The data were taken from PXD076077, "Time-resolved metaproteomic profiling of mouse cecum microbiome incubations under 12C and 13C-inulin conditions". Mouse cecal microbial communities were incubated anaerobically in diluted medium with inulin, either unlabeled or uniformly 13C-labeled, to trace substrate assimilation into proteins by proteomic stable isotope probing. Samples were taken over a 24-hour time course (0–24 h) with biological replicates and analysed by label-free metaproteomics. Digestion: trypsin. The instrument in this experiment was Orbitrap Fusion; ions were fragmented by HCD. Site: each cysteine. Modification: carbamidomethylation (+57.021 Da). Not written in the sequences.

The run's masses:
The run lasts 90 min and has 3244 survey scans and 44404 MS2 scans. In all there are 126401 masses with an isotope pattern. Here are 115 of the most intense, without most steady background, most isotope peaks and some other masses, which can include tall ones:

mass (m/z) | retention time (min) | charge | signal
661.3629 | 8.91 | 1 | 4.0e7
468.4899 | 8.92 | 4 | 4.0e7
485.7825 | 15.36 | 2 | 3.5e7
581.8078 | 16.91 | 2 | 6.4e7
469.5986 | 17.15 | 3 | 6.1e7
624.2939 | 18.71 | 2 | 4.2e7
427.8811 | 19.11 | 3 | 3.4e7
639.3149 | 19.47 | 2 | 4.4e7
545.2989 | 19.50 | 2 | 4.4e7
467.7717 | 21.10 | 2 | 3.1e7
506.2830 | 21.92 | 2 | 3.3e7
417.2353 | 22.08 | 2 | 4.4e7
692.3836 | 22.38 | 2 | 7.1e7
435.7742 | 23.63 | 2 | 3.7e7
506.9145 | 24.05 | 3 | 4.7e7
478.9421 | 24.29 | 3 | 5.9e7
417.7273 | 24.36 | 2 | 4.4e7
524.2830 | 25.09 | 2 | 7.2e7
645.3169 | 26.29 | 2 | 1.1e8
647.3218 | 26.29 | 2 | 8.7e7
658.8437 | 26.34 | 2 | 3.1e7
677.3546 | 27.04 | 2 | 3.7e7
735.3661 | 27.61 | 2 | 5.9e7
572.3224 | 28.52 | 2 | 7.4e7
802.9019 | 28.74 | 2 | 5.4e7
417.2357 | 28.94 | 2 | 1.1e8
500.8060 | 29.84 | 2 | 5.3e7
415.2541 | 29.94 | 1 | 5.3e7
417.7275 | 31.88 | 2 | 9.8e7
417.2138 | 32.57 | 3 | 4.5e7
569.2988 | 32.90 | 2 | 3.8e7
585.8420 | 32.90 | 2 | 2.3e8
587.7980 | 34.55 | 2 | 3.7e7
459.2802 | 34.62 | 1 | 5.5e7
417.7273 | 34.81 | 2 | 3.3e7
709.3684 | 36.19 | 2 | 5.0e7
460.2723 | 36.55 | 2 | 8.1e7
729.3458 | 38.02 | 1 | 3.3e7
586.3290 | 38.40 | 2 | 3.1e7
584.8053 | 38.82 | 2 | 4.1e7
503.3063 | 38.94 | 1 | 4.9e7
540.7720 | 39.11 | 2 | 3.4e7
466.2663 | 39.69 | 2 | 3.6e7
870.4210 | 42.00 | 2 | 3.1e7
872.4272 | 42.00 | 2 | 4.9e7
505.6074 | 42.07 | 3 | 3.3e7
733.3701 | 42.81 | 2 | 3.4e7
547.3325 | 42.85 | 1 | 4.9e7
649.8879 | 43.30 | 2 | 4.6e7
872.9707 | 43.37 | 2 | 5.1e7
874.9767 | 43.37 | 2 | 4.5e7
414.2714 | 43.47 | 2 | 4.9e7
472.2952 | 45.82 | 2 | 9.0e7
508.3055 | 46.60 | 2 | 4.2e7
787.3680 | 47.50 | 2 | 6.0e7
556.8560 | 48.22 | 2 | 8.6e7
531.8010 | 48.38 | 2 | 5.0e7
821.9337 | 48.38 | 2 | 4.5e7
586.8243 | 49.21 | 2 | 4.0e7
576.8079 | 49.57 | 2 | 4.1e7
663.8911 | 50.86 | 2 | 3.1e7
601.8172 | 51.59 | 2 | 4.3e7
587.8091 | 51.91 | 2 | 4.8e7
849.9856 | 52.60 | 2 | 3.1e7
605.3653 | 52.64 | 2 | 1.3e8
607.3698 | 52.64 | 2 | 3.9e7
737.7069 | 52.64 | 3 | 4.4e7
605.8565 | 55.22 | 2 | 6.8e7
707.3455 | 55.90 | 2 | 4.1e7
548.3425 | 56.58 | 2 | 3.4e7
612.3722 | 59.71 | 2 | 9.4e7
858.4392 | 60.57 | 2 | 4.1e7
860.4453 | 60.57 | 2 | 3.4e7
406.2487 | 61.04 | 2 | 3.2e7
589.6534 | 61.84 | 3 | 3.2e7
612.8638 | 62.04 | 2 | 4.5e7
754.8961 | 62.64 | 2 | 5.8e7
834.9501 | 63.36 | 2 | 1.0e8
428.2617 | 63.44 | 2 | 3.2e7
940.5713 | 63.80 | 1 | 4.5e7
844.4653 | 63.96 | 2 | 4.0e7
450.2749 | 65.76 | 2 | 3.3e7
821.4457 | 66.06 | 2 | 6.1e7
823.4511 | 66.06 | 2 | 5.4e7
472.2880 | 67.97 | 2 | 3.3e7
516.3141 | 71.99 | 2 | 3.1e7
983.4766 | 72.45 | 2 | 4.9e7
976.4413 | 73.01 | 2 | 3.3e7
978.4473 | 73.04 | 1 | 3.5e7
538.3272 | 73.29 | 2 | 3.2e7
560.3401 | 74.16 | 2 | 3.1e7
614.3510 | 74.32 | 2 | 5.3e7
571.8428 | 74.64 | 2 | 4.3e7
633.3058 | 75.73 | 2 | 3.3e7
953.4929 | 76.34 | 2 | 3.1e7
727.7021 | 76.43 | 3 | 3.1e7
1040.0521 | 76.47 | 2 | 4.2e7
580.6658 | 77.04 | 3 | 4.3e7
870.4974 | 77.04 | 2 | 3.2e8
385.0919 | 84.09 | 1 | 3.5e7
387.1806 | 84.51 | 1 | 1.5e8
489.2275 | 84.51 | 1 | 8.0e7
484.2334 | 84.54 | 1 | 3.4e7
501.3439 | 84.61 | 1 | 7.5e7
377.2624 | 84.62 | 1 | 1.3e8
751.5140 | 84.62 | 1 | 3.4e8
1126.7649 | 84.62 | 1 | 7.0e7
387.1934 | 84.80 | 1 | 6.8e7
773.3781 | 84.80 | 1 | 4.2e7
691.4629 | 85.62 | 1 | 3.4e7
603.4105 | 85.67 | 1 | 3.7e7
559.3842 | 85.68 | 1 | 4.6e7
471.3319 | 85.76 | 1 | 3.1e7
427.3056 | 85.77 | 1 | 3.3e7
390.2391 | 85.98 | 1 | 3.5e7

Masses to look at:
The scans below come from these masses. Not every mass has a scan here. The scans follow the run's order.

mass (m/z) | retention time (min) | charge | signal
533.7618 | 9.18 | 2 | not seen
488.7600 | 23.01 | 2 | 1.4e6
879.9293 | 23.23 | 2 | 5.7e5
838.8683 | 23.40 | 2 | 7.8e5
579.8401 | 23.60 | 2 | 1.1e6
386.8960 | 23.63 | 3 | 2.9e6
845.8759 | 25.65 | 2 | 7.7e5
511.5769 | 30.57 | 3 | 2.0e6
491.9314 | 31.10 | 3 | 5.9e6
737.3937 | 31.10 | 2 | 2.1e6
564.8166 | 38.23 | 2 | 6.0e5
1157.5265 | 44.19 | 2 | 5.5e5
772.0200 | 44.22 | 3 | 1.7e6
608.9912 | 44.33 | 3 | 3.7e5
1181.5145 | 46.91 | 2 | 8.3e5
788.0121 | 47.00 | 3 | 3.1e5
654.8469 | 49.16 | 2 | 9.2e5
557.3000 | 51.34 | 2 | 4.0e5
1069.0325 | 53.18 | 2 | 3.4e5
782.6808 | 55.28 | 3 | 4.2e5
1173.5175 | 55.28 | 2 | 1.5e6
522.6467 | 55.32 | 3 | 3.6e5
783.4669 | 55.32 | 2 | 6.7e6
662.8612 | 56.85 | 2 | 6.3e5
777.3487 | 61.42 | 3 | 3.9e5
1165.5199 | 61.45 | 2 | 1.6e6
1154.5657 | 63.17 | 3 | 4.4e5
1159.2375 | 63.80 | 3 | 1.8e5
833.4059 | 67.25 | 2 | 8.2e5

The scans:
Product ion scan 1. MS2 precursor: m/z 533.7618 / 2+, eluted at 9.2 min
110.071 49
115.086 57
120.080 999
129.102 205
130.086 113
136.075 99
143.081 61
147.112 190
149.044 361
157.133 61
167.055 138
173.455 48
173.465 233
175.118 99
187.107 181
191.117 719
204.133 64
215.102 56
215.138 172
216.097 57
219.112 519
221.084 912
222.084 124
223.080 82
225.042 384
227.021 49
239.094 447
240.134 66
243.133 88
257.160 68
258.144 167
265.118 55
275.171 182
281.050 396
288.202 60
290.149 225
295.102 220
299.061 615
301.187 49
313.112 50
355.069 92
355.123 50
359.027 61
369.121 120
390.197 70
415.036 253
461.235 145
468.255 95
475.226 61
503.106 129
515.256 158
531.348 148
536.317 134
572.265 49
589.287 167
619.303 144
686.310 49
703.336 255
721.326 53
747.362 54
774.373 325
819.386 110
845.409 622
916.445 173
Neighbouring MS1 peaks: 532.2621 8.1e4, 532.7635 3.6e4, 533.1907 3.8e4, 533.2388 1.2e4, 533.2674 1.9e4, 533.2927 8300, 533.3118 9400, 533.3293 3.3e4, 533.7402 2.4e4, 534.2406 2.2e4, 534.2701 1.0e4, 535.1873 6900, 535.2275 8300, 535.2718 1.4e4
Assignments: 115.09 [internal-AA-CO]; 120.08 [imm F]; 129.10 [y1-H2O]; 130.09 [y1-NH3]; 143.08 [internal-AA]; 147.11 [y1]; 191.12 [a2]; 219.11 [b2]; 257.16 [y2-H2O]; 258.14 [y2-NH3]; 275.17 [y2]; 290.15 [b3]; 390.20 [y3]; 461.24 [y4]; 475.23 [b5]; 572.27 [y5-NH3]; 589.29 [y5]; 686.31 [y6-NH3]; 703.34 [y6]; 774.37 [y7]; 845.41 [y8]; 916.45 [y9]
Candidate: FAAANQADQK with an M+3 precursor
Conf.: 90%

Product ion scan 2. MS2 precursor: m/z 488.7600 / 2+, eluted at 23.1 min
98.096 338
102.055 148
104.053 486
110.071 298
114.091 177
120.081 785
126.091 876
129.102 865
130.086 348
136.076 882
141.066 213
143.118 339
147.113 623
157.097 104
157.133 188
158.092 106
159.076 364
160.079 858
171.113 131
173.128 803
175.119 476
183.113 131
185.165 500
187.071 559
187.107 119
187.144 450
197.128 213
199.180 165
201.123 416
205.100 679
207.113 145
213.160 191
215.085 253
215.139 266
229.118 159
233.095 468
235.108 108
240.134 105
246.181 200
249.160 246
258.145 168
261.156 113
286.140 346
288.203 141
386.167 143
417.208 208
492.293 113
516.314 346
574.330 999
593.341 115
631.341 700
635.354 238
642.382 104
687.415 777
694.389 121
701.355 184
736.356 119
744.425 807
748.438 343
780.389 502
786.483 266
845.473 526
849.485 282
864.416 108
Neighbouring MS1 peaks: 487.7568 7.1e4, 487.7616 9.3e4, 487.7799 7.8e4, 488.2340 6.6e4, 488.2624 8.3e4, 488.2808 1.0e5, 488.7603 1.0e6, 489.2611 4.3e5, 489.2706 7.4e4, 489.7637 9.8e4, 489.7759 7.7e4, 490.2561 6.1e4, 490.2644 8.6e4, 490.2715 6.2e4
Assignments: 104.05 [imm M]; 129.10 [y1-H2O]; 130.09 [y1-NH3]; 147.11 [y1]; 205.10 [a2]; 215.09 [b2-H2O]; 233.10 [b2]; 246.18 [y2]; 286.14 [internal-IDG]; 386.17 [internal-DGNV]; 516.31 [y5]; 631.34 [y6]; 744.43 [y7]; 845.47 [y8]
Candidate: MTIDGNVVK
Conf.: 99%

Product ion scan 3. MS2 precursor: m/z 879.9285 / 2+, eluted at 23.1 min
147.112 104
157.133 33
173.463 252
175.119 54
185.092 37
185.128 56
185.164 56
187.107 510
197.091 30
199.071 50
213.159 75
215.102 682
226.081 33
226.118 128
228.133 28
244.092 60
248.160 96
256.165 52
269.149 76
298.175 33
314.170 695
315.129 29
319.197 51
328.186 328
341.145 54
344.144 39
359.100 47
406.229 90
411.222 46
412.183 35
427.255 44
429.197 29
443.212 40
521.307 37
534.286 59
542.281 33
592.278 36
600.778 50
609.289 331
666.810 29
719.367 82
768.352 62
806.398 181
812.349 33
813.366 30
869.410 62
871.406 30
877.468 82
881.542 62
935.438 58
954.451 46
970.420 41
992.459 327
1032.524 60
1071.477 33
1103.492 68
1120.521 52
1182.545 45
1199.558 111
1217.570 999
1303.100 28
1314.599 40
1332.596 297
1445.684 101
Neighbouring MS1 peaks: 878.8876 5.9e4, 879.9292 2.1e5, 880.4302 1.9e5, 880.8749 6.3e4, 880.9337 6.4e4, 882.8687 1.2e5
Assignments: 147.11 [y1]; 185.16 [internal-VL-CO]; 187.11 [a2]; 197.09 [b2-H2O]; 213.16 [internal-VL]; 215.10 [b2]; 226.12 [internal-PQ]; 248.16 [y2]; 314.17 [b3]; 315.13 [internal-QGE]; 319.20 [y3]; 328.19 [internal-VLD]; 341.15 [internal-DPQ]; 406.23 [y4]; 412.18 [internal-PQGE]; 427.26 [b4]; 534.29 [y5]; 542.28 [b5]; 600.78 [y12-NH3^2]; 609.29 [y12^2]; 666.81 [y13^2]; 719.37 [y7]; 806.40 [y8]; 871.41 [prec-NH3^2]; 935.44 [y9]; 992.46 [y10]; 1103.49 [y11-NH3]; 1120.52 [y11]; 1199.56 [y12-H2O]; 1217.57 [y12]; 1314.60 [y13-H2O]; 1332.60 [y13]; 1445.68 [y14]
Candidate: DVVLDPQGESGQQSATK
Conf.: 99%

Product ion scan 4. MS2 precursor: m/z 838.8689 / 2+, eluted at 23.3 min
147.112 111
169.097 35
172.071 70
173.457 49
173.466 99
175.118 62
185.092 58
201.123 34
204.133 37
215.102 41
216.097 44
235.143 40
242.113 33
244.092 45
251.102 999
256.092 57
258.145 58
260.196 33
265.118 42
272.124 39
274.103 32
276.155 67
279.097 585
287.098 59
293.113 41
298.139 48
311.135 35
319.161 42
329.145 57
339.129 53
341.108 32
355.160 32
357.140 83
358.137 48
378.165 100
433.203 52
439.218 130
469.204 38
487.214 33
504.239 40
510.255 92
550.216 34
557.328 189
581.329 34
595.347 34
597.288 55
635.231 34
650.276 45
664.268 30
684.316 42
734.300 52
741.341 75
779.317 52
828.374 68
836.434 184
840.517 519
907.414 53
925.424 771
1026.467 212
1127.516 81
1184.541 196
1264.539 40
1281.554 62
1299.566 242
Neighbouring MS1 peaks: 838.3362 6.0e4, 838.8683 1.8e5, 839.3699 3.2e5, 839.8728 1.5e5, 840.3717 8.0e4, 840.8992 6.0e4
Assignments: 147.11 [y1]; 185.09 [internal-PS]; 215.10 [internal-VD]; 242.11 [internal-PSG]; 251.10 [a2]; 258.15 [y2-H2O]; 265.12 [internal-YE-CO]; 272.12 [internal-VDG]; 276.16 [y2]; 279.10 [b2]; 293.11 [internal-YE]; 378.17 [b3]; 439.22 [y3]; 510.26 [y4]; 550.22 [b5]; 597.29 [y5]; 1127.52 [y11]; 1184.54 [y12]; 1281.55 [y13-H2O]; 1299.57 [y13]
Candidate: DYVDGSTPSGTSAYEK
Conf.: 98%

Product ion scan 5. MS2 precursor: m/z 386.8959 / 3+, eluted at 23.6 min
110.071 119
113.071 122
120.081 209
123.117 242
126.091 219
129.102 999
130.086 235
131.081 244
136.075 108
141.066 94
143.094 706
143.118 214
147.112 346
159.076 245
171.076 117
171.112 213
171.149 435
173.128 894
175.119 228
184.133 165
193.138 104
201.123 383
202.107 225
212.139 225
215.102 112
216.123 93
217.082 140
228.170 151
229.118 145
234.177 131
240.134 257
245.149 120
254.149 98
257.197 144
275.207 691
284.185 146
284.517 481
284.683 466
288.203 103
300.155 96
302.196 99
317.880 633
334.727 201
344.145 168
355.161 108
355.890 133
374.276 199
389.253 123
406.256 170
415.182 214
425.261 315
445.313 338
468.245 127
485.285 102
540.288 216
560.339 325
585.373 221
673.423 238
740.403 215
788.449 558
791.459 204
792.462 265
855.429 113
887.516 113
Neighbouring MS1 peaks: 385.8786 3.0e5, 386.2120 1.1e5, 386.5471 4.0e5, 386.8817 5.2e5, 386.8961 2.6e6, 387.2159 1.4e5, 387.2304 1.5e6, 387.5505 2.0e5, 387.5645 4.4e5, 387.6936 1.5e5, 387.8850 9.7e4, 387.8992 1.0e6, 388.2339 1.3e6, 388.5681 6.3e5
Assignments: 129.10 [y1-H2O]; 130.09 [y1-NH3]; 143.12 [a2]; 147.11 [y1]; 171.11 [b2]; 254.15 [b3-H2O]; 257.20 [y2-H2O]; 275.21 [y2]; 300.16 [internal-LDA]; 344.15 [internal-DLD]; 374.28 [y3]; 415.18 [internal-DLDA]; 445.31 [y4]; 468.25 [b5-H2O]; 560.34 [y5]; 673.42 [y6]; 788.45 [y7]; 887.52 [y8]
Candidate: LGTVDLDAVKK
Conf.: 99%
Probably mixed in: VVTDSLDHLR (3+), giving 175.12 [y1]; 288.20 [y2]; 425.26 [y3]; 540.29 [y4]; 740.40 [y6]; 855.43 [y7]

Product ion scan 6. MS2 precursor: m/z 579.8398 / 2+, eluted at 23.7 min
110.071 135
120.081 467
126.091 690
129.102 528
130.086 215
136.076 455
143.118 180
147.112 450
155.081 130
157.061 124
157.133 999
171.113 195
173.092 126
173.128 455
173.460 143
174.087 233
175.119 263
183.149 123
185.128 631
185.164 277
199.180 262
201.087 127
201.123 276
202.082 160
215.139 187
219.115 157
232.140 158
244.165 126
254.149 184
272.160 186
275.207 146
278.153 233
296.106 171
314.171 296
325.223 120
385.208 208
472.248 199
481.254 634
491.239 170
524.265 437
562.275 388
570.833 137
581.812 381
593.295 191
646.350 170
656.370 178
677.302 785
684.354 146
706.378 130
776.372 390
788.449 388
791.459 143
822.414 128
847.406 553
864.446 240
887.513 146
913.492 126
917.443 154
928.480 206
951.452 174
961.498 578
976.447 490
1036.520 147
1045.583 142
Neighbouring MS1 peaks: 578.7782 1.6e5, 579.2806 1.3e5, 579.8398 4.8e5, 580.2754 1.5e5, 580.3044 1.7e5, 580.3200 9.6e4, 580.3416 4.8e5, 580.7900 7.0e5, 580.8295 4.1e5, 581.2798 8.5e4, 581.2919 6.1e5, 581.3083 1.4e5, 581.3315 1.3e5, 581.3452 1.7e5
Same neutral mass as scan 5, in a different charge state and at about the same time. The peaks in common include that scan's b2, y1, y2, y7 and y8.
Assignments: 129.10 [y1-H2O]; 130.09 [y1-NH3]; 143.12 [a2]; 147.11 [y1]; 171.11 [b2]; 244.17 [a3]; 254.15 [b3-H2O]; 272.16 [b3]; 275.21 [y2]; 570.83 [prec-H2O^2]; 788.45 [y7]; 887.51 [y8]; 1045.58 [y10]
Candidate: LGTVDLDAVKK
Conf.: 90%
Probably mixed in: ALEAVDACVGR (2+), giving 175.12 [y1]; 185.13 [b2]; 232.14 [y2]; 314.17 [b3]; 385.21 [b4]; 491.24 [y4]; 562.28 [y5]; 677.30 [y6]; 776.37 [y7]; 847.41 [y8]; 976.45 [y9]

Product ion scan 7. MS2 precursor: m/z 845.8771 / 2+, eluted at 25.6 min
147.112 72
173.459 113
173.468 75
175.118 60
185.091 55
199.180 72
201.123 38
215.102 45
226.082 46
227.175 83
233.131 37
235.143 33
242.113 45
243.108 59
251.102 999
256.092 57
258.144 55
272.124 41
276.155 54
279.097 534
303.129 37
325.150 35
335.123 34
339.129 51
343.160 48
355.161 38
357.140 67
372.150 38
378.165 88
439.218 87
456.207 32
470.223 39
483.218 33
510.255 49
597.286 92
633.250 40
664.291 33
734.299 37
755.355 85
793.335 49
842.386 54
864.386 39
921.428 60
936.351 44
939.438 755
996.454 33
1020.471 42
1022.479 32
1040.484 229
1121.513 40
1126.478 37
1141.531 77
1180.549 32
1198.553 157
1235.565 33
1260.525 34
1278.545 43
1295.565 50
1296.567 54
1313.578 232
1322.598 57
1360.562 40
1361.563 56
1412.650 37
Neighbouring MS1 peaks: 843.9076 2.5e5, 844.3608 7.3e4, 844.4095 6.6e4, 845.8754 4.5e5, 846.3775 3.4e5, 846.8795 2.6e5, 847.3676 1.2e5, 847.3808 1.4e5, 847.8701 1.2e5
Assignments: no assignments
Candidate: no confident match

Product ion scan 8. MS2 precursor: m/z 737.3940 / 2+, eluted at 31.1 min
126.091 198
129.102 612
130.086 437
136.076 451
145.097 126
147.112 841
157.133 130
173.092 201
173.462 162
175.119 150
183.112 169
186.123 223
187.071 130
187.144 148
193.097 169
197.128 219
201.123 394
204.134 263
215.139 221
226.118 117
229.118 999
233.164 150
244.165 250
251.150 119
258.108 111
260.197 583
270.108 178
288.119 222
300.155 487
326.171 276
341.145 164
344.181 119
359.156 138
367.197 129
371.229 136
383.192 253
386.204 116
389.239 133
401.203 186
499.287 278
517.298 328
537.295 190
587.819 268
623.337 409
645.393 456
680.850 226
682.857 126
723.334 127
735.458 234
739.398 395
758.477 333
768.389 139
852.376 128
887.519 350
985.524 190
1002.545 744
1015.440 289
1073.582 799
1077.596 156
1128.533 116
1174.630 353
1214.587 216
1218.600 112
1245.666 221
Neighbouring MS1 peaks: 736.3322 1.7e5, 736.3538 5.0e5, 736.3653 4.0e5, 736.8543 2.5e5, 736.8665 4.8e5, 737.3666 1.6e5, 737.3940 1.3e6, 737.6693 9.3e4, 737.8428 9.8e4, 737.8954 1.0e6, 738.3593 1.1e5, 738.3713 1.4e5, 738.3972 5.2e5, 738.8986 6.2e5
Assignments: 129.10 [y1-H2O]; 130.09 [y1-NH3]; 145.10 [internal-AT-CO]; 147.11 [y1]; 173.09 [internal-AT]; 187.07 [internal-DA]; 201.12 [a2]; 229.12 [b2]; 258.11 [internal-QE]; 260.20 [y2]; 270.11 [internal-DAT-H2O]; 288.12 [internal-DAT]; 300.16 [b3]; 359.16 [internal-DATA]; 371.23 [y3-H2O]; 383.19 [b4-H2O]; 386.20 [internal-KQE]; 389.24 [y3]; 401.20 [b4]; 499.29 [y4-H2O]; 517.30 [y4]; 537.30 [y9^2]; 587.82 [y10^2]; 623.34 [y11^2]; 645.39 [y5]; 680.85 [y12^2]; 758.48 [y6]; 887.52 [y7]; 985.52 [y8-NH3]; 1002.55 [y8]; 1073.58 [y9]; 1174.63 [y10]; 1214.59 [b11]; 1245.67 [y11]
Candidate: LDATADEIKQEIK
Conf.: 99%

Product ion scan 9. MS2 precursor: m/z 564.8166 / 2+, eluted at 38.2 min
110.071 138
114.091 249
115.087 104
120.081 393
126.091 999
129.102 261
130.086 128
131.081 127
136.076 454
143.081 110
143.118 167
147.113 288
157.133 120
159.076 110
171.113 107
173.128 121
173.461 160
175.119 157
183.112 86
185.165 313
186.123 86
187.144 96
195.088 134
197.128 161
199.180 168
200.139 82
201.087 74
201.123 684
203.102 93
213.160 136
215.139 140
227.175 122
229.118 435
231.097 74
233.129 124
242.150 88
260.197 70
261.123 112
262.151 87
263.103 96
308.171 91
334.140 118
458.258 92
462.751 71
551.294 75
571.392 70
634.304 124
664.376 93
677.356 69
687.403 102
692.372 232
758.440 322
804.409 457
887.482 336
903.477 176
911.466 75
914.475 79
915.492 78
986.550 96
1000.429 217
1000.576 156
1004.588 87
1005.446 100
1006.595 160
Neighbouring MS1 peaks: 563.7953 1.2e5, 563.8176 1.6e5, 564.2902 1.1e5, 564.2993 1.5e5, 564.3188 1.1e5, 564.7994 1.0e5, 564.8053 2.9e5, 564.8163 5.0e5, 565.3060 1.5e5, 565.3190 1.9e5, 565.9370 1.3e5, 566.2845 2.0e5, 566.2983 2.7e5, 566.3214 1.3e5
Assignments: no assignments
Candidate: unknown

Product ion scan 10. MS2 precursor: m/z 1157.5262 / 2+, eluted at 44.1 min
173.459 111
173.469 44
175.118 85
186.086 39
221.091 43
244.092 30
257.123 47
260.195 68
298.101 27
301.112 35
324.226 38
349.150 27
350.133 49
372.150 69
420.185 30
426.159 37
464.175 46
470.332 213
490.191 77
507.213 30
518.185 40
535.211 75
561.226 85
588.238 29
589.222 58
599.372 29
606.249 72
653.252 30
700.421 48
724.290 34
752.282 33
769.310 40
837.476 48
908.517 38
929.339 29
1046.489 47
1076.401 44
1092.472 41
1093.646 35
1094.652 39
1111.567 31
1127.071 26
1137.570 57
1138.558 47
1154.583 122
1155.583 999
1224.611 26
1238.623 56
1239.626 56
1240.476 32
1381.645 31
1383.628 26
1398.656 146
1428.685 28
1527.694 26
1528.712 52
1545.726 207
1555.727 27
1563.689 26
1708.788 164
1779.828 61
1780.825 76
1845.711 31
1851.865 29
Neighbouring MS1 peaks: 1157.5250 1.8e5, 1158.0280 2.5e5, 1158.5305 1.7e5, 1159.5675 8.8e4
Assignments: 221.09 [b2]; 257.12 [internal-NAA]; 260.20 [y2]; 301.11 [internal-GEN]; 324.23 [internal-PLL]; 350.13 [b3]; 372.15 [internal-GENA]; 420.19 [internal-NAAY]; 464.18 [b4]; 470.33 [y4]; 507.21 [a5]; 518.19 [b5-NH3]; 535.21 [b5]; 588.24 [b6-H2O]; 589.22 [b6-NH3]; 599.37 [y5]; 606.25 [b6]; 700.42 [y6]; 752.28 [b7-NH3]; 769.31 [b7]; 837.48 [y7]; 908.52 [y8]; 1076.40 [b9]; 1238.62 [y11]; 1239.63 [y11 13C]; 1381.65 [y12-NH3]; 1398.66 [y12]; 1528.71 [y13-NH3]; 1545.73 [y13]; 1708.79 [y14]; 1779.83 [y15]; 1780.83 [y15 13C]
Candidate: YGENAAYFCTNDAHTEPLLK
Conf.: 99%

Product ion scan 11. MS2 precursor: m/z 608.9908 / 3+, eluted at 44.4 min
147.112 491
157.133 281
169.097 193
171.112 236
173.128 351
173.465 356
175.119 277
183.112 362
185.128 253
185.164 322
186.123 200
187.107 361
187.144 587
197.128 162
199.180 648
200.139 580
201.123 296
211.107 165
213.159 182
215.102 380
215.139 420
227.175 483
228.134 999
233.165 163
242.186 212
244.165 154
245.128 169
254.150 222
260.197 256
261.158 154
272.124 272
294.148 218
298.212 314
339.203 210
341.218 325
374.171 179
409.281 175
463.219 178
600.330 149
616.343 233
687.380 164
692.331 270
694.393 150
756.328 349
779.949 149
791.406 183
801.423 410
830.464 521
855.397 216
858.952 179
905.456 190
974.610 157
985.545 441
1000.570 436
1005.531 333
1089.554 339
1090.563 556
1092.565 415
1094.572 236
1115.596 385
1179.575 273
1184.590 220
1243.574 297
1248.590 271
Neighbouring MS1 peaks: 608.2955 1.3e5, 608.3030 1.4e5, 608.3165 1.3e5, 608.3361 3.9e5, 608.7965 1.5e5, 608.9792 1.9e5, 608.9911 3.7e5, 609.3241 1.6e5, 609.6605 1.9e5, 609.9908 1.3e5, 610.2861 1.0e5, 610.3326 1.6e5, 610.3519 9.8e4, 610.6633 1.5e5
Assignments: 147.11 [y1]; 200.14 [a2]; 211.11 [b2-NH3]; 228.13 [b2]; 294.15 [y2]; 341.22 [b3]; 692.33 [y6-CH4SO]; 756.33 [y6]; 855.40 [y7]; 1179.58 [y10-CH4SO]; 1243.57 [y10]
Candidate: INLLKPYQVTM[Oxidation]DVM[Oxidation]K
Conf.: 99%

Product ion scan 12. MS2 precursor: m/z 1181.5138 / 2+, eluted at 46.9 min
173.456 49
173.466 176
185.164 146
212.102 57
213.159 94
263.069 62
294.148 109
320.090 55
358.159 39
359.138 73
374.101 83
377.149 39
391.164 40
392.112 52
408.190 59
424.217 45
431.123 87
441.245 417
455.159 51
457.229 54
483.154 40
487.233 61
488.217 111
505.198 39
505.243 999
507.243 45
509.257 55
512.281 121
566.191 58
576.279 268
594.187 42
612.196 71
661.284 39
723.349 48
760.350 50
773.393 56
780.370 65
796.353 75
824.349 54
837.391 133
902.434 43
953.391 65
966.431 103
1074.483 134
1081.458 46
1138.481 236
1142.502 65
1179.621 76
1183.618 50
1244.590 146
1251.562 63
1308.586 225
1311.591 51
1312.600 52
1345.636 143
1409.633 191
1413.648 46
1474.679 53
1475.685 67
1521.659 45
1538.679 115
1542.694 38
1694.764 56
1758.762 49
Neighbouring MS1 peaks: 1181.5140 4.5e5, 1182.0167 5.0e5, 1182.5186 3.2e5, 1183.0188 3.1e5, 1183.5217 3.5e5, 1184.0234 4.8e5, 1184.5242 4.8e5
Assignments: 185.16 [a2]; 212.10 [internal-PN]; 213.16 [b2]; 263.07 [internal-DM[Oxidation]]; 294.15 [y2]; 320.09 [internal-DM[Oxidation]G]; 358.16 [internal-LED]; 359.14 [internal-PNM[Oxidation]]; 374.10 [internal-EDM[Oxidation]-H2O]; 391.16 [y3-NH3]; 392.11 [internal-EDM[Oxidation]]; 408.19 [y3]; 441.25 [y4-CH4SO]; 457.23 [b4]; 483.15 [internal-DM[Oxidation]GY]; 487.23 [y4-H2O]; 488.22 [y4-NH3]; 505.20 [internal-LEDM[Oxidation]]; 505.24 [y4]; 512.28 [y5-CH4SO]; 576.28 [y5]; 661.28 [b6]; 723.35 [y6]; 760.35 [b7-CH4SO]; 773.39 [y8-CH4SO]; 780.37 [y7]; 796.35 [a7]; 824.35 [b7]; 837.39 [y8]; 902.43 [y9-CH4SO]; 953.39 [b8]; 966.43 [y9]; 1074.48 [y11-CH4SO]; 1081.46 [y10]; 1138.48 [y11]; 1244.59 [y13-CH4SO]; 1251.56 [y12]; 1308.59 [y13]; 1345.64 [y14-CH4SO]; 1409.63 [y14]; 1474.68 [y15-CH4SO]; 1475.69 [y15-CH4SO 13C]; 1521.66 [y15-NH3]; 1538.68 [y15]; 1694.76 [y17-CH4SO]; 1758.76 [y17]
Candidate: VLEDM[Oxidation]GYETGLGDEGGFAPNM[Oxidation]K
Conf.: 99%

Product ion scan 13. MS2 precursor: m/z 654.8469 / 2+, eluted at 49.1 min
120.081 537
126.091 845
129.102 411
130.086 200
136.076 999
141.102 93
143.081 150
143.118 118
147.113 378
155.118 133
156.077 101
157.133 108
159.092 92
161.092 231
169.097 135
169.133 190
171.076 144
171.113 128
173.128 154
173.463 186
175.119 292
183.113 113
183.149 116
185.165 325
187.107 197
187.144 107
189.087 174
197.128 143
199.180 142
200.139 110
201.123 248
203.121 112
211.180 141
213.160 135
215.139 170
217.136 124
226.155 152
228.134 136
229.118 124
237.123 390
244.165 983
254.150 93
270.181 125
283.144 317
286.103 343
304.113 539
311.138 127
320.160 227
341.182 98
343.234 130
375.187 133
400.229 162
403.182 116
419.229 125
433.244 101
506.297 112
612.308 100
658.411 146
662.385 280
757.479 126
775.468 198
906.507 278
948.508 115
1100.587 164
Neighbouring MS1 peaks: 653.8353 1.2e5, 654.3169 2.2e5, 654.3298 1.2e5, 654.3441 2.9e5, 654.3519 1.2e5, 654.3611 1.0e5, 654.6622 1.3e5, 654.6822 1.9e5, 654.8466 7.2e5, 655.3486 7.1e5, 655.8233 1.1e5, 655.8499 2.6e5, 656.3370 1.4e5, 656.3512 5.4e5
Assignments: 129.10 [y1-H2O]; 130.09 [y1-NH3]; 136.08 [imm Y]; 147.11 [y1]; 161.09 [a2]; 171.08 [b2-H2O]; 189.09 [b2]; 226.16 [y2-H2O]; 244.17 [y2]; 270.18 [internal-LGV]; 286.10 [b3-H2O]; 304.11 [b3]; 320.16 [internal-GVY]; 343.23 [y3]; 375.19 [a4]; 403.18 [b4]; 419.23 [internal-GVYV]; 433.24 [internal-LGVY]; 506.30 [y4]; 662.39 [y6]; 775.47 [y7]; 906.51 [y8]
Candidate: TSDVMLGVYVPK
Conf.: 99%

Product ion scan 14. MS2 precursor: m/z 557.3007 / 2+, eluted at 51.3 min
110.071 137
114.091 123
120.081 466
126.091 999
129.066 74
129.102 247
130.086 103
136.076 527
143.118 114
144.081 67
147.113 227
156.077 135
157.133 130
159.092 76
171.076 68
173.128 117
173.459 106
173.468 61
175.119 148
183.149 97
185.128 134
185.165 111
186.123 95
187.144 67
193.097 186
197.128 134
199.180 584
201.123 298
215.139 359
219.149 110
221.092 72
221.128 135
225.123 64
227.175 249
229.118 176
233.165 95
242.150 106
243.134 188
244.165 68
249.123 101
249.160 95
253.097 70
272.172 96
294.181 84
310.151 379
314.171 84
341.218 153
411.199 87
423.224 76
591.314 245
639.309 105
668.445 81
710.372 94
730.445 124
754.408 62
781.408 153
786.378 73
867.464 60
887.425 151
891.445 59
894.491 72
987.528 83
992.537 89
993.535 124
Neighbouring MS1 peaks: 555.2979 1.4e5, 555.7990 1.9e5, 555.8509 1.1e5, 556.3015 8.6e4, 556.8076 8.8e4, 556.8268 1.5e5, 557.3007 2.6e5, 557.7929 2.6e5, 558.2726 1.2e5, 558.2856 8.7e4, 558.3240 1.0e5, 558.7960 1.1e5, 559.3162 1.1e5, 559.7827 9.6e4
Assignments: 110.07 [imm H]; 120.08 [imm F]; 156.08 [y1]; 199.18 [a2]; 227.18 [b2]; 310.15 [y3]; 411.20 [y4]; 639.31 [y6]; 786.38 [y7]; 887.43 [y8]
Candidate: LITFLDTPGH
Conf.: 90%

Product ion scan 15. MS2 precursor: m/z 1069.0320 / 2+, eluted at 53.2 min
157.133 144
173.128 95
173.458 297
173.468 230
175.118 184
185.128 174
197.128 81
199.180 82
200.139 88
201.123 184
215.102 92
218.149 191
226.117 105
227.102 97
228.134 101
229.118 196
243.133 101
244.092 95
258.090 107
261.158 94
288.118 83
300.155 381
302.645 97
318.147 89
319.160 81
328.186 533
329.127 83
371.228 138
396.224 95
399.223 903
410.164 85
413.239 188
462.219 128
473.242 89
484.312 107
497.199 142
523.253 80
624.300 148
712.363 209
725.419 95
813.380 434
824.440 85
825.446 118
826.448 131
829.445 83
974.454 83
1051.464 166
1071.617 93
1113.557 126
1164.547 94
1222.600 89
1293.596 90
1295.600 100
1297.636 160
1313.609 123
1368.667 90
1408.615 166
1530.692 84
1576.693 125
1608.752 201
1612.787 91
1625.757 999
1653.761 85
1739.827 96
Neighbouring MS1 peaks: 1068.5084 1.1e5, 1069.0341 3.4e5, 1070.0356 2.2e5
Assignments: 157.13 [internal-IA-CO]; 185.13 [internal-IA]; 200.14 [y2-H2O]; 201.12 [y2-NH3]; 215.10 [b2]; 218.15 [y2]; 229.12 [internal-DI]; 243.13 [internal-EL]; 244.09 [internal-NE]; 258.09 [internal-PC]; 300.16 [internal-DIA]; 328.19 [b3]; 329.13 [internal-PCA]; 371.23 [a4]; 399.22 [b4]; 413.24 [internal-DIAL]; 462.22 [y4]; 712.36 [y6]; 813.38 [y14^2]; 825.45 [y7]; 1295.60 [b12-NH3]; 1297.64 [y11]; 1368.67 [y12]; 1625.76 [y14]
Candidate: VDIALPCATQNELHLEDAK
Conf.: 99%

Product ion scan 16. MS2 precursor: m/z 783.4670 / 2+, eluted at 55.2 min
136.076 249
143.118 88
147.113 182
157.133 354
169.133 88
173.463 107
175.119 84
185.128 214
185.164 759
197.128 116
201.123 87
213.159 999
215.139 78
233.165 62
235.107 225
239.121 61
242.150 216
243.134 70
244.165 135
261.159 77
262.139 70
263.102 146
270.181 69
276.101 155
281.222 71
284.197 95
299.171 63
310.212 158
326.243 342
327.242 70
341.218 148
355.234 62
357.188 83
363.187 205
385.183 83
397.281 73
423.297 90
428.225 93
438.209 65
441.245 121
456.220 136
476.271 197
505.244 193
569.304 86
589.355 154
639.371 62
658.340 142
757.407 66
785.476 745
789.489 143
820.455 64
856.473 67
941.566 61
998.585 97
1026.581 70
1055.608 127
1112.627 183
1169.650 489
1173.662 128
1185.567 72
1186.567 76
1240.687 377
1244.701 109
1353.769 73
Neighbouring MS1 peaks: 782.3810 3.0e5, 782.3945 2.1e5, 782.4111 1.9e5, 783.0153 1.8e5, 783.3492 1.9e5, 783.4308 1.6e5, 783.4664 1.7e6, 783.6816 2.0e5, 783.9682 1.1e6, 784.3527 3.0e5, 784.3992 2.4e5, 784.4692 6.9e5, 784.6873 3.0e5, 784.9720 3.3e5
Assignments: 147.11 [y1]; 157.13 [internal-IA-CO]; 169.13 [internal-VP-CO]; 185.13 [internal-IA]; 185.16 [a2]; 197.13 [internal-VP]; 213.16 [b2]; 215.14 [internal-IT]; 242.15 [internal-IAG]; 262.14 [y2]; 284.20 [internal-VIA]; 299.17 [internal-IAGG]; 310.21 [internal-PVI]; 326.24 [b3]; 341.22 [internal-VIAG]; 363.19 [y3]; 397.28 [b4]; 423.30 [internal-PVII]; 476.27 [y4]; 589.36 [y5]; 639.37 [internal-PVIITD]; 785.48 [y7]; 941.57 [y9]; 998.59 [y10]; 1055.61 [y11]; 1112.63 [y12]; 1169.65 [y13]; 1240.69 [y14]; 1353.77 [y15]
Candidate: LVIAGGGGGVPVIITDK
Conf.: 99%

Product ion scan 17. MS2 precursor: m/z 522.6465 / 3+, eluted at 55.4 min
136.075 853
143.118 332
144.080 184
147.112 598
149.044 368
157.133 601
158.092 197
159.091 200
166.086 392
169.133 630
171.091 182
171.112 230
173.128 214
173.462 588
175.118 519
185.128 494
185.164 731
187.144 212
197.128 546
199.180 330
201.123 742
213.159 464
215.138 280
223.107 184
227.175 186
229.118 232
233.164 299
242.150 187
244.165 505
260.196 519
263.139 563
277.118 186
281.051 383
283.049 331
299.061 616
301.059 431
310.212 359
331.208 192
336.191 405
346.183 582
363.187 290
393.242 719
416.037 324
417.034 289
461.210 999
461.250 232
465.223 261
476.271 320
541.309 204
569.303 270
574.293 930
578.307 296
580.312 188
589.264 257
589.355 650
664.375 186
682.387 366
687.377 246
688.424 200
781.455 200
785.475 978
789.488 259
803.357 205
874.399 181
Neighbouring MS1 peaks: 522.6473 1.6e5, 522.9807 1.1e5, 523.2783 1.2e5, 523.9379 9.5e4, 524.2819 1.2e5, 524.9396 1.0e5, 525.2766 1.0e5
The same neutral mass as scan 16, at another charge and at about the same time. Recurring here: scan 16's b2, y1, y3, y4, y5 and y7.
Assignments: 147.11 [y1]; 185.16 [a2]; 213.16 [b2]; 242.15 [internal-IAG]; 310.21 [internal-PVI]; 363.19 [y3]; 393.24 [y7^2]; 476.27 [y4]; 589.36 [y5]; 664.38 [b9-H2O]; 682.39 [b9]; 688.42 [y6]; 781.46 [b10]; 785.48 [y7]
Candidate: LVIAGGGGGVPVIITDK
Conf.: 99%

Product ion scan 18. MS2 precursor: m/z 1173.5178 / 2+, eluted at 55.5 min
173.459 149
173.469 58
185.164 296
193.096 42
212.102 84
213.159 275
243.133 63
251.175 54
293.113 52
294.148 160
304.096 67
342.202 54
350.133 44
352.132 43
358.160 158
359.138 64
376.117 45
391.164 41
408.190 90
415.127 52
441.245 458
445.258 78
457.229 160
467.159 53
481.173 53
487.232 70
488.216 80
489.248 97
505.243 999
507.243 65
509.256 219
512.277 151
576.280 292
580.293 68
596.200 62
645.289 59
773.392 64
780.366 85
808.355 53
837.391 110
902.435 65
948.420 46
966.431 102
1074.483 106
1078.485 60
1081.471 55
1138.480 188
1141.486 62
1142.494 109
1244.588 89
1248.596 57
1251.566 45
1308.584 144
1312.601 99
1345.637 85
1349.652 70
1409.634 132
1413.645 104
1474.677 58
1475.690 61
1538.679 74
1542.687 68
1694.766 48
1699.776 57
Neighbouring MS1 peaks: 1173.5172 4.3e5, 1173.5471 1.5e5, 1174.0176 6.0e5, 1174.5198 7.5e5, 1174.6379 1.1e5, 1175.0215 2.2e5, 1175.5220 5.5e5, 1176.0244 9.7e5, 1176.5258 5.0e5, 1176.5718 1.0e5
Relative to scan 12, the neutral mass is about 15.99 Da lighter. The peaks in common include scan 12's y7, y8, y9, y11, y12, y13, y14 and y15. Moved by the same mass: scan 12's b6 to 645.29, b7 to 808.36.
Assignments: 185.16 [a2]; 212.10 [internal-PN]; 213.16 [b2]; 243.13 [internal-LE]; 293.11 [internal-YE]; 294.15 [y2]; 304.10 [internal-DMG]; 342.20 [b3]; 350.13 [internal-GYE]; 352.13 [internal-MGY]; 358.16 [internal-LED]; 359.14 [internal-PNM[Oxidation]]; 376.12 [internal-EDM]; 391.16 [y3-NH3]; 408.19 [y3]; 441.25 [y4-CH4SO]; 457.23 [b4]; 467.16 [internal-DMGY]; 481.17 [internal-MGYE]; 487.23 [y4-H2O]; 488.22 [y4-NH3]; 505.24 [y4]; 576.28 [y5]; 645.29 [b6]; 773.39 [y8-CH4SO]; 780.37 [y7]; 808.36 [b7]; 837.39 [y8]; 902.44 [y9-CH4SO]; 948.42 [y9-H2O]; 966.43 [y9]; 1074.48 [y11-CH4SO]; 1138.48 [y11]; 1244.59 [y13-CH4SO]; 1251.57 [y12]; 1308.58 [y13]; 1345.64 [y14-CH4SO]; 1409.63 [y14]; 1474.68 [y15-CH4SO]; 1475.69 [y15-CH4SO 13C]; 1538.68 [y15]; 1694.77 [y17-CH4SO]
Candidate: VLEDMGYETGLGDEGGFAPNM[Oxidation]K
Conf.: 99%

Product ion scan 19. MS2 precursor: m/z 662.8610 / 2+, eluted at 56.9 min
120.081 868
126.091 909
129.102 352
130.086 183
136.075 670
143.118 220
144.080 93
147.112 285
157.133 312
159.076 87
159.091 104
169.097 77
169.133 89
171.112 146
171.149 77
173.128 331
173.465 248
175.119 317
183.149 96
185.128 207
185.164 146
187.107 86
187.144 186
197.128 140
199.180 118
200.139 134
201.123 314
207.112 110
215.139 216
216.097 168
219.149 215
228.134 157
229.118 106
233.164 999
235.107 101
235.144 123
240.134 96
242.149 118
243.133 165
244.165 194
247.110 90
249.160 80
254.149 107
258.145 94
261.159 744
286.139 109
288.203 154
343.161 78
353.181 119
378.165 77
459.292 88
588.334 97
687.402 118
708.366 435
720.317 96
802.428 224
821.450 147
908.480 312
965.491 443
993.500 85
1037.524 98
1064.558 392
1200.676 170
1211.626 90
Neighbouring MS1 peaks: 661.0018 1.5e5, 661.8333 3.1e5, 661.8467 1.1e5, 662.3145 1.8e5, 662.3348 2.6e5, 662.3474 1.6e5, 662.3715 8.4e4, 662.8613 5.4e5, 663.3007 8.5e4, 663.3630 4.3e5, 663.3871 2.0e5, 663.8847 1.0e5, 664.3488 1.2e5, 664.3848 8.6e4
Assignments: 120.08 [imm F]; 129.10 [y1-H2O]; 130.09 [y1-NH3]; 136.08 [imm Y]; 147.11 [y1]; 233.16 [a2]; 261.16 [b2]; 343.16 [internal-VEN]; 378.17 [internal-VYD]; 459.29 [y4]; 588.33 [y5]; 687.40 [y6]; 802.43 [y7]; 965.49 [y8]; 1064.56 [y9]; 1211.63 [y10]
Candidate: IFVYDVENVVK
Conf.: 99%

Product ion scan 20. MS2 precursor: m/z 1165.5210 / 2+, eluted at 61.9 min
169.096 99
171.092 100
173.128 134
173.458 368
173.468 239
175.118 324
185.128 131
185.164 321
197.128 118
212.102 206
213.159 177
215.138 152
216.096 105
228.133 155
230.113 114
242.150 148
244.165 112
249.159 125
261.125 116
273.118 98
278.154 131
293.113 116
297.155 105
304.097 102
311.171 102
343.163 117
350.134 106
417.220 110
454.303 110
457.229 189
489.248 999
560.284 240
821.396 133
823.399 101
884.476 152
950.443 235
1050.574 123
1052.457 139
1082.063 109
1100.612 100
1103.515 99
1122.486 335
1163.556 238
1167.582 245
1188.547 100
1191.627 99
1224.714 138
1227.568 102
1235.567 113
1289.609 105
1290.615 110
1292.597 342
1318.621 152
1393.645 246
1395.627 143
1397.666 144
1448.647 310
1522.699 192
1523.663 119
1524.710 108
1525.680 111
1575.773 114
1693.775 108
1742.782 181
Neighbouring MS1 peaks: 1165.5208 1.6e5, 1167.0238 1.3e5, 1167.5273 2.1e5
Against scan 18, the neutral mass is about 15.99 Da lighter. Recurring here: scan 18's b2 and b4. Shifted by that mass: scan 18's y2 to 278.15, y4 to 489.25, y5 to 560.28, y8 to 821.40, y9 to 950.44.
Assignments: 185.16 [a2]; 213.16 [b2]; 228.13 [internal-GLG]; 261.13 [y2-NH3]; 278.15 [y2]; 304.10 [internal-DMG]; 343.16 [internal-GLGD]; 350.13 [internal-GYE]; 457.23 [b4]; 489.25 [y4]; 560.28 [y5]; 821.40 [y8]; 950.44 [y9]; 1122.49 [y11]; 1235.57 [y12]; 1292.60 [y13]; 1393.65 [y14]; 1522.70 [y15]; 1742.78 [y17]
Candidate: VLEDMGYETGLGDEGGFAPNMK
Conf.: 99%

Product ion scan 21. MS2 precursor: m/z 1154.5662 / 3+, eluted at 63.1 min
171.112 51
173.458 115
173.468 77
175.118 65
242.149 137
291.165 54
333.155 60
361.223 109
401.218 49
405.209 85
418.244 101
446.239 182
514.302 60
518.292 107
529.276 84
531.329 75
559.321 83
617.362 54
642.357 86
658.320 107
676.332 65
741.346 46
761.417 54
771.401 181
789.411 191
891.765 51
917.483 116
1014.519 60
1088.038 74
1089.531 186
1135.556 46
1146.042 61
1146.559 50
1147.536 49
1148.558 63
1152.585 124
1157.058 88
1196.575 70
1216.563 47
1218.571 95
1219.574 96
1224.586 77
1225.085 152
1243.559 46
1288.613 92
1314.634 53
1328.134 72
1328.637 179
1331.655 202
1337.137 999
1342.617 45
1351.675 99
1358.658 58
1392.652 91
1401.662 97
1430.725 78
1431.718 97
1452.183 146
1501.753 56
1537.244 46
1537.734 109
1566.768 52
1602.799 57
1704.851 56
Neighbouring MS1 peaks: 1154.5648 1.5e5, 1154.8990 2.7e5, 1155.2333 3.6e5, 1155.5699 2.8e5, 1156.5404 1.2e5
Assignments: 171.11 [b2]; 242.15 [b3]; 291.17 [y3]; 333.16 [internal-GAFG]; 405.21 [y4]; 418.24 [a5]; 446.24 [b5]; 518.29 [y5]; 531.33 [a6]; 559.32 [b6]; 617.36 [y6]; 642.36 [b7-H2O]; 761.42 [a8]; 771.40 [b8-H2O]; 789.41 [b8]; 917.48 [y8]; 1014.52 [b11]; 1088.04 [y21^2]; 1089.53 [y10]; 1148.56 [prec-H2O^3]; 1218.57 [y11]; 1219.57 [y11 13C]; 1224.59 [y24^2]; 1225.09 [y24^2 13C]; 1288.61 [y26^2]; 1314.63 [y12-NH3]; 1328.13 [y27-H2O^2]; 1328.64 [y27-NH3^2]; 1331.66 [y12]; 1337.14 [y27^2]; 1358.66 [b15]; 1392.65 [y28-H2O^2]; 1401.66 [y28^2]; 1430.73 [y13]; 1431.72 [y13 13C]; 1452.18 [y29^2]; 1501.75 [y14]; 1537.24 [y31^2]; 1537.73 [y31^2 13C]; 1602.80 [y15]
Candidate: IGAFGLTEPGAGTDASGQQTTAVLEGDHYVLNGSK
Conf.: 99%

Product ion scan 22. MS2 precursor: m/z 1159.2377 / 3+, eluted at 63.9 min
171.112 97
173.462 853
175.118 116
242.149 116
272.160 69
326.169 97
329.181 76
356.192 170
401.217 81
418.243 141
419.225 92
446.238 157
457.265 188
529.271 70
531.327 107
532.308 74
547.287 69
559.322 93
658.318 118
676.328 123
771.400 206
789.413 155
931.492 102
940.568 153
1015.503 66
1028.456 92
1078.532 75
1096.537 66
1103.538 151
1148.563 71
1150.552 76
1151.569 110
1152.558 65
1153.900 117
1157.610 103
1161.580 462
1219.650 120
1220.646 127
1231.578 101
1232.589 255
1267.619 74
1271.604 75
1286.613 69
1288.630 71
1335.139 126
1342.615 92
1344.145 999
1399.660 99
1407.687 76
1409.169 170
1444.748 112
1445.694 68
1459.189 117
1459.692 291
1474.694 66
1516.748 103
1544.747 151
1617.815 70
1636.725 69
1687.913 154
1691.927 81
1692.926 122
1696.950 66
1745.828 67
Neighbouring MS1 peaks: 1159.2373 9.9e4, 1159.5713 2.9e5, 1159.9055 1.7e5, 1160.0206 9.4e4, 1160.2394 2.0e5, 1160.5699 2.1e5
Assignments: no assignments
Candidate: none found

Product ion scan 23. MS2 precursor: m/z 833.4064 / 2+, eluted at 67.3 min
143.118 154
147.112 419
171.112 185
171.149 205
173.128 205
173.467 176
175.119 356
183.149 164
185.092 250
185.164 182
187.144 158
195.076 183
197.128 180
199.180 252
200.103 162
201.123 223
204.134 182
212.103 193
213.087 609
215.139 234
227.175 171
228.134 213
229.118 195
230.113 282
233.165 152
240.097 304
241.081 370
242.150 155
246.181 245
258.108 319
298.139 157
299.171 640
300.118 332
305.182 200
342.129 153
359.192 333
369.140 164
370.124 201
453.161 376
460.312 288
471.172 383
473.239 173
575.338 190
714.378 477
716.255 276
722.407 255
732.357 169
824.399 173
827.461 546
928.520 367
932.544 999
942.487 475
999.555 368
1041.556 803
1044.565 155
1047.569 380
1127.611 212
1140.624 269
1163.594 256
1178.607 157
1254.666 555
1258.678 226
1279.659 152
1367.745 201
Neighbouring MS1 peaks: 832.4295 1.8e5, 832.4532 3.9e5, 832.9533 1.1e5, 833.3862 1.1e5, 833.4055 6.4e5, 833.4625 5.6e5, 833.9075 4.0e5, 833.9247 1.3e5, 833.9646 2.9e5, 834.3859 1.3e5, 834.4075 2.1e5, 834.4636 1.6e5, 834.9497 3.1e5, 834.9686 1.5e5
Assignments: 147.11 [y1]; 230.11 [a2]; 240.10 [b2-H2O]; 241.08 [b2-NH3]; 246.18 [y2]; 258.11 [b2]; 369.14 [b3-H2O]; 370.12 [b3-NH3]; 460.31 [y4]; 471.17 [b4-NH3]; 473.24 [internal-DPIF]; 575.34 [y5]; 716.26 [b6-H2O]; 722.41 [y6]; 824.40 [prec-H2O^2]; 932.54 [y8]; 1047.57 [y9]; 1178.61 [y10]; 1279.66 [y11]
Candidate: QEETMDPIFDTIVK
Conf.: 99%

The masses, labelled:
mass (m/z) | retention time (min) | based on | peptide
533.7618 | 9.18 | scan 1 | FAAANQADQK with an M+3 precursor
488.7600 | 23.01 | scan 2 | MTIDGNVVK
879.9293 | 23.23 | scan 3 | DVVLDPQGESGQQSATK
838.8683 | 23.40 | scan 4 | DYVDGSTPSGTSAYEK
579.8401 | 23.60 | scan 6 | LGTVDLDAVKK
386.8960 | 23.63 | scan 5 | LGTVDLDAVKK
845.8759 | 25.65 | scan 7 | no label
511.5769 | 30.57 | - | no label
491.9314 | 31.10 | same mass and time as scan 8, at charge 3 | LDATADEIKQEIK
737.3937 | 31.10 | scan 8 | LDATADEIKQEIK
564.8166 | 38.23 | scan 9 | no label
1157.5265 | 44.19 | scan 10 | YGENAAYFCTNDAHTEPLLK
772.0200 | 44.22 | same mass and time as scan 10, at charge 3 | YGENAAYFCTNDAHTEPLLK
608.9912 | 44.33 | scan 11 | INLLKPYQVTM[Oxidation]DVM[Oxidation]K
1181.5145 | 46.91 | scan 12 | VLEDM[Oxidation]GYETGLGDEGGFAPNM[Oxidation]K
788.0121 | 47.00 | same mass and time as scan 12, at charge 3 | VLEDM[Oxidation]GYETGLGDEGGFAPNM[Oxidation]K
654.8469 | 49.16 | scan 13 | TSDVMLGVYVPK
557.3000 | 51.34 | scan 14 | LITFLDTPGH
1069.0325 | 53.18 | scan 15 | VDIALPCATQNELHLEDAK
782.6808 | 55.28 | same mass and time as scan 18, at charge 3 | VLEDMGYETGLGDEGGFAPNM[Oxidation]K
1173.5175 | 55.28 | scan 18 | VLEDMGYETGLGDEGGFAPNM[Oxidation]K
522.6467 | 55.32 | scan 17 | LVIAGGGGGVPVIITDK
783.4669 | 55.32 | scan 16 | LVIAGGGGGVPVIITDK
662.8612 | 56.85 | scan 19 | IFVYDVENVVK
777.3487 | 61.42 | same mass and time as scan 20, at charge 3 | VLEDMGYETGLGDEGGFAPNMK
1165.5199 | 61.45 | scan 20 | VLEDMGYETGLGDEGGFAPNMK
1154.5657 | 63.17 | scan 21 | IGAFGLTEPGAGTDASGQQTTAVLEGDHYVLNGSK
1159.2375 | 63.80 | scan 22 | no label
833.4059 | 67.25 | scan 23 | QEETMDPIFDTIVK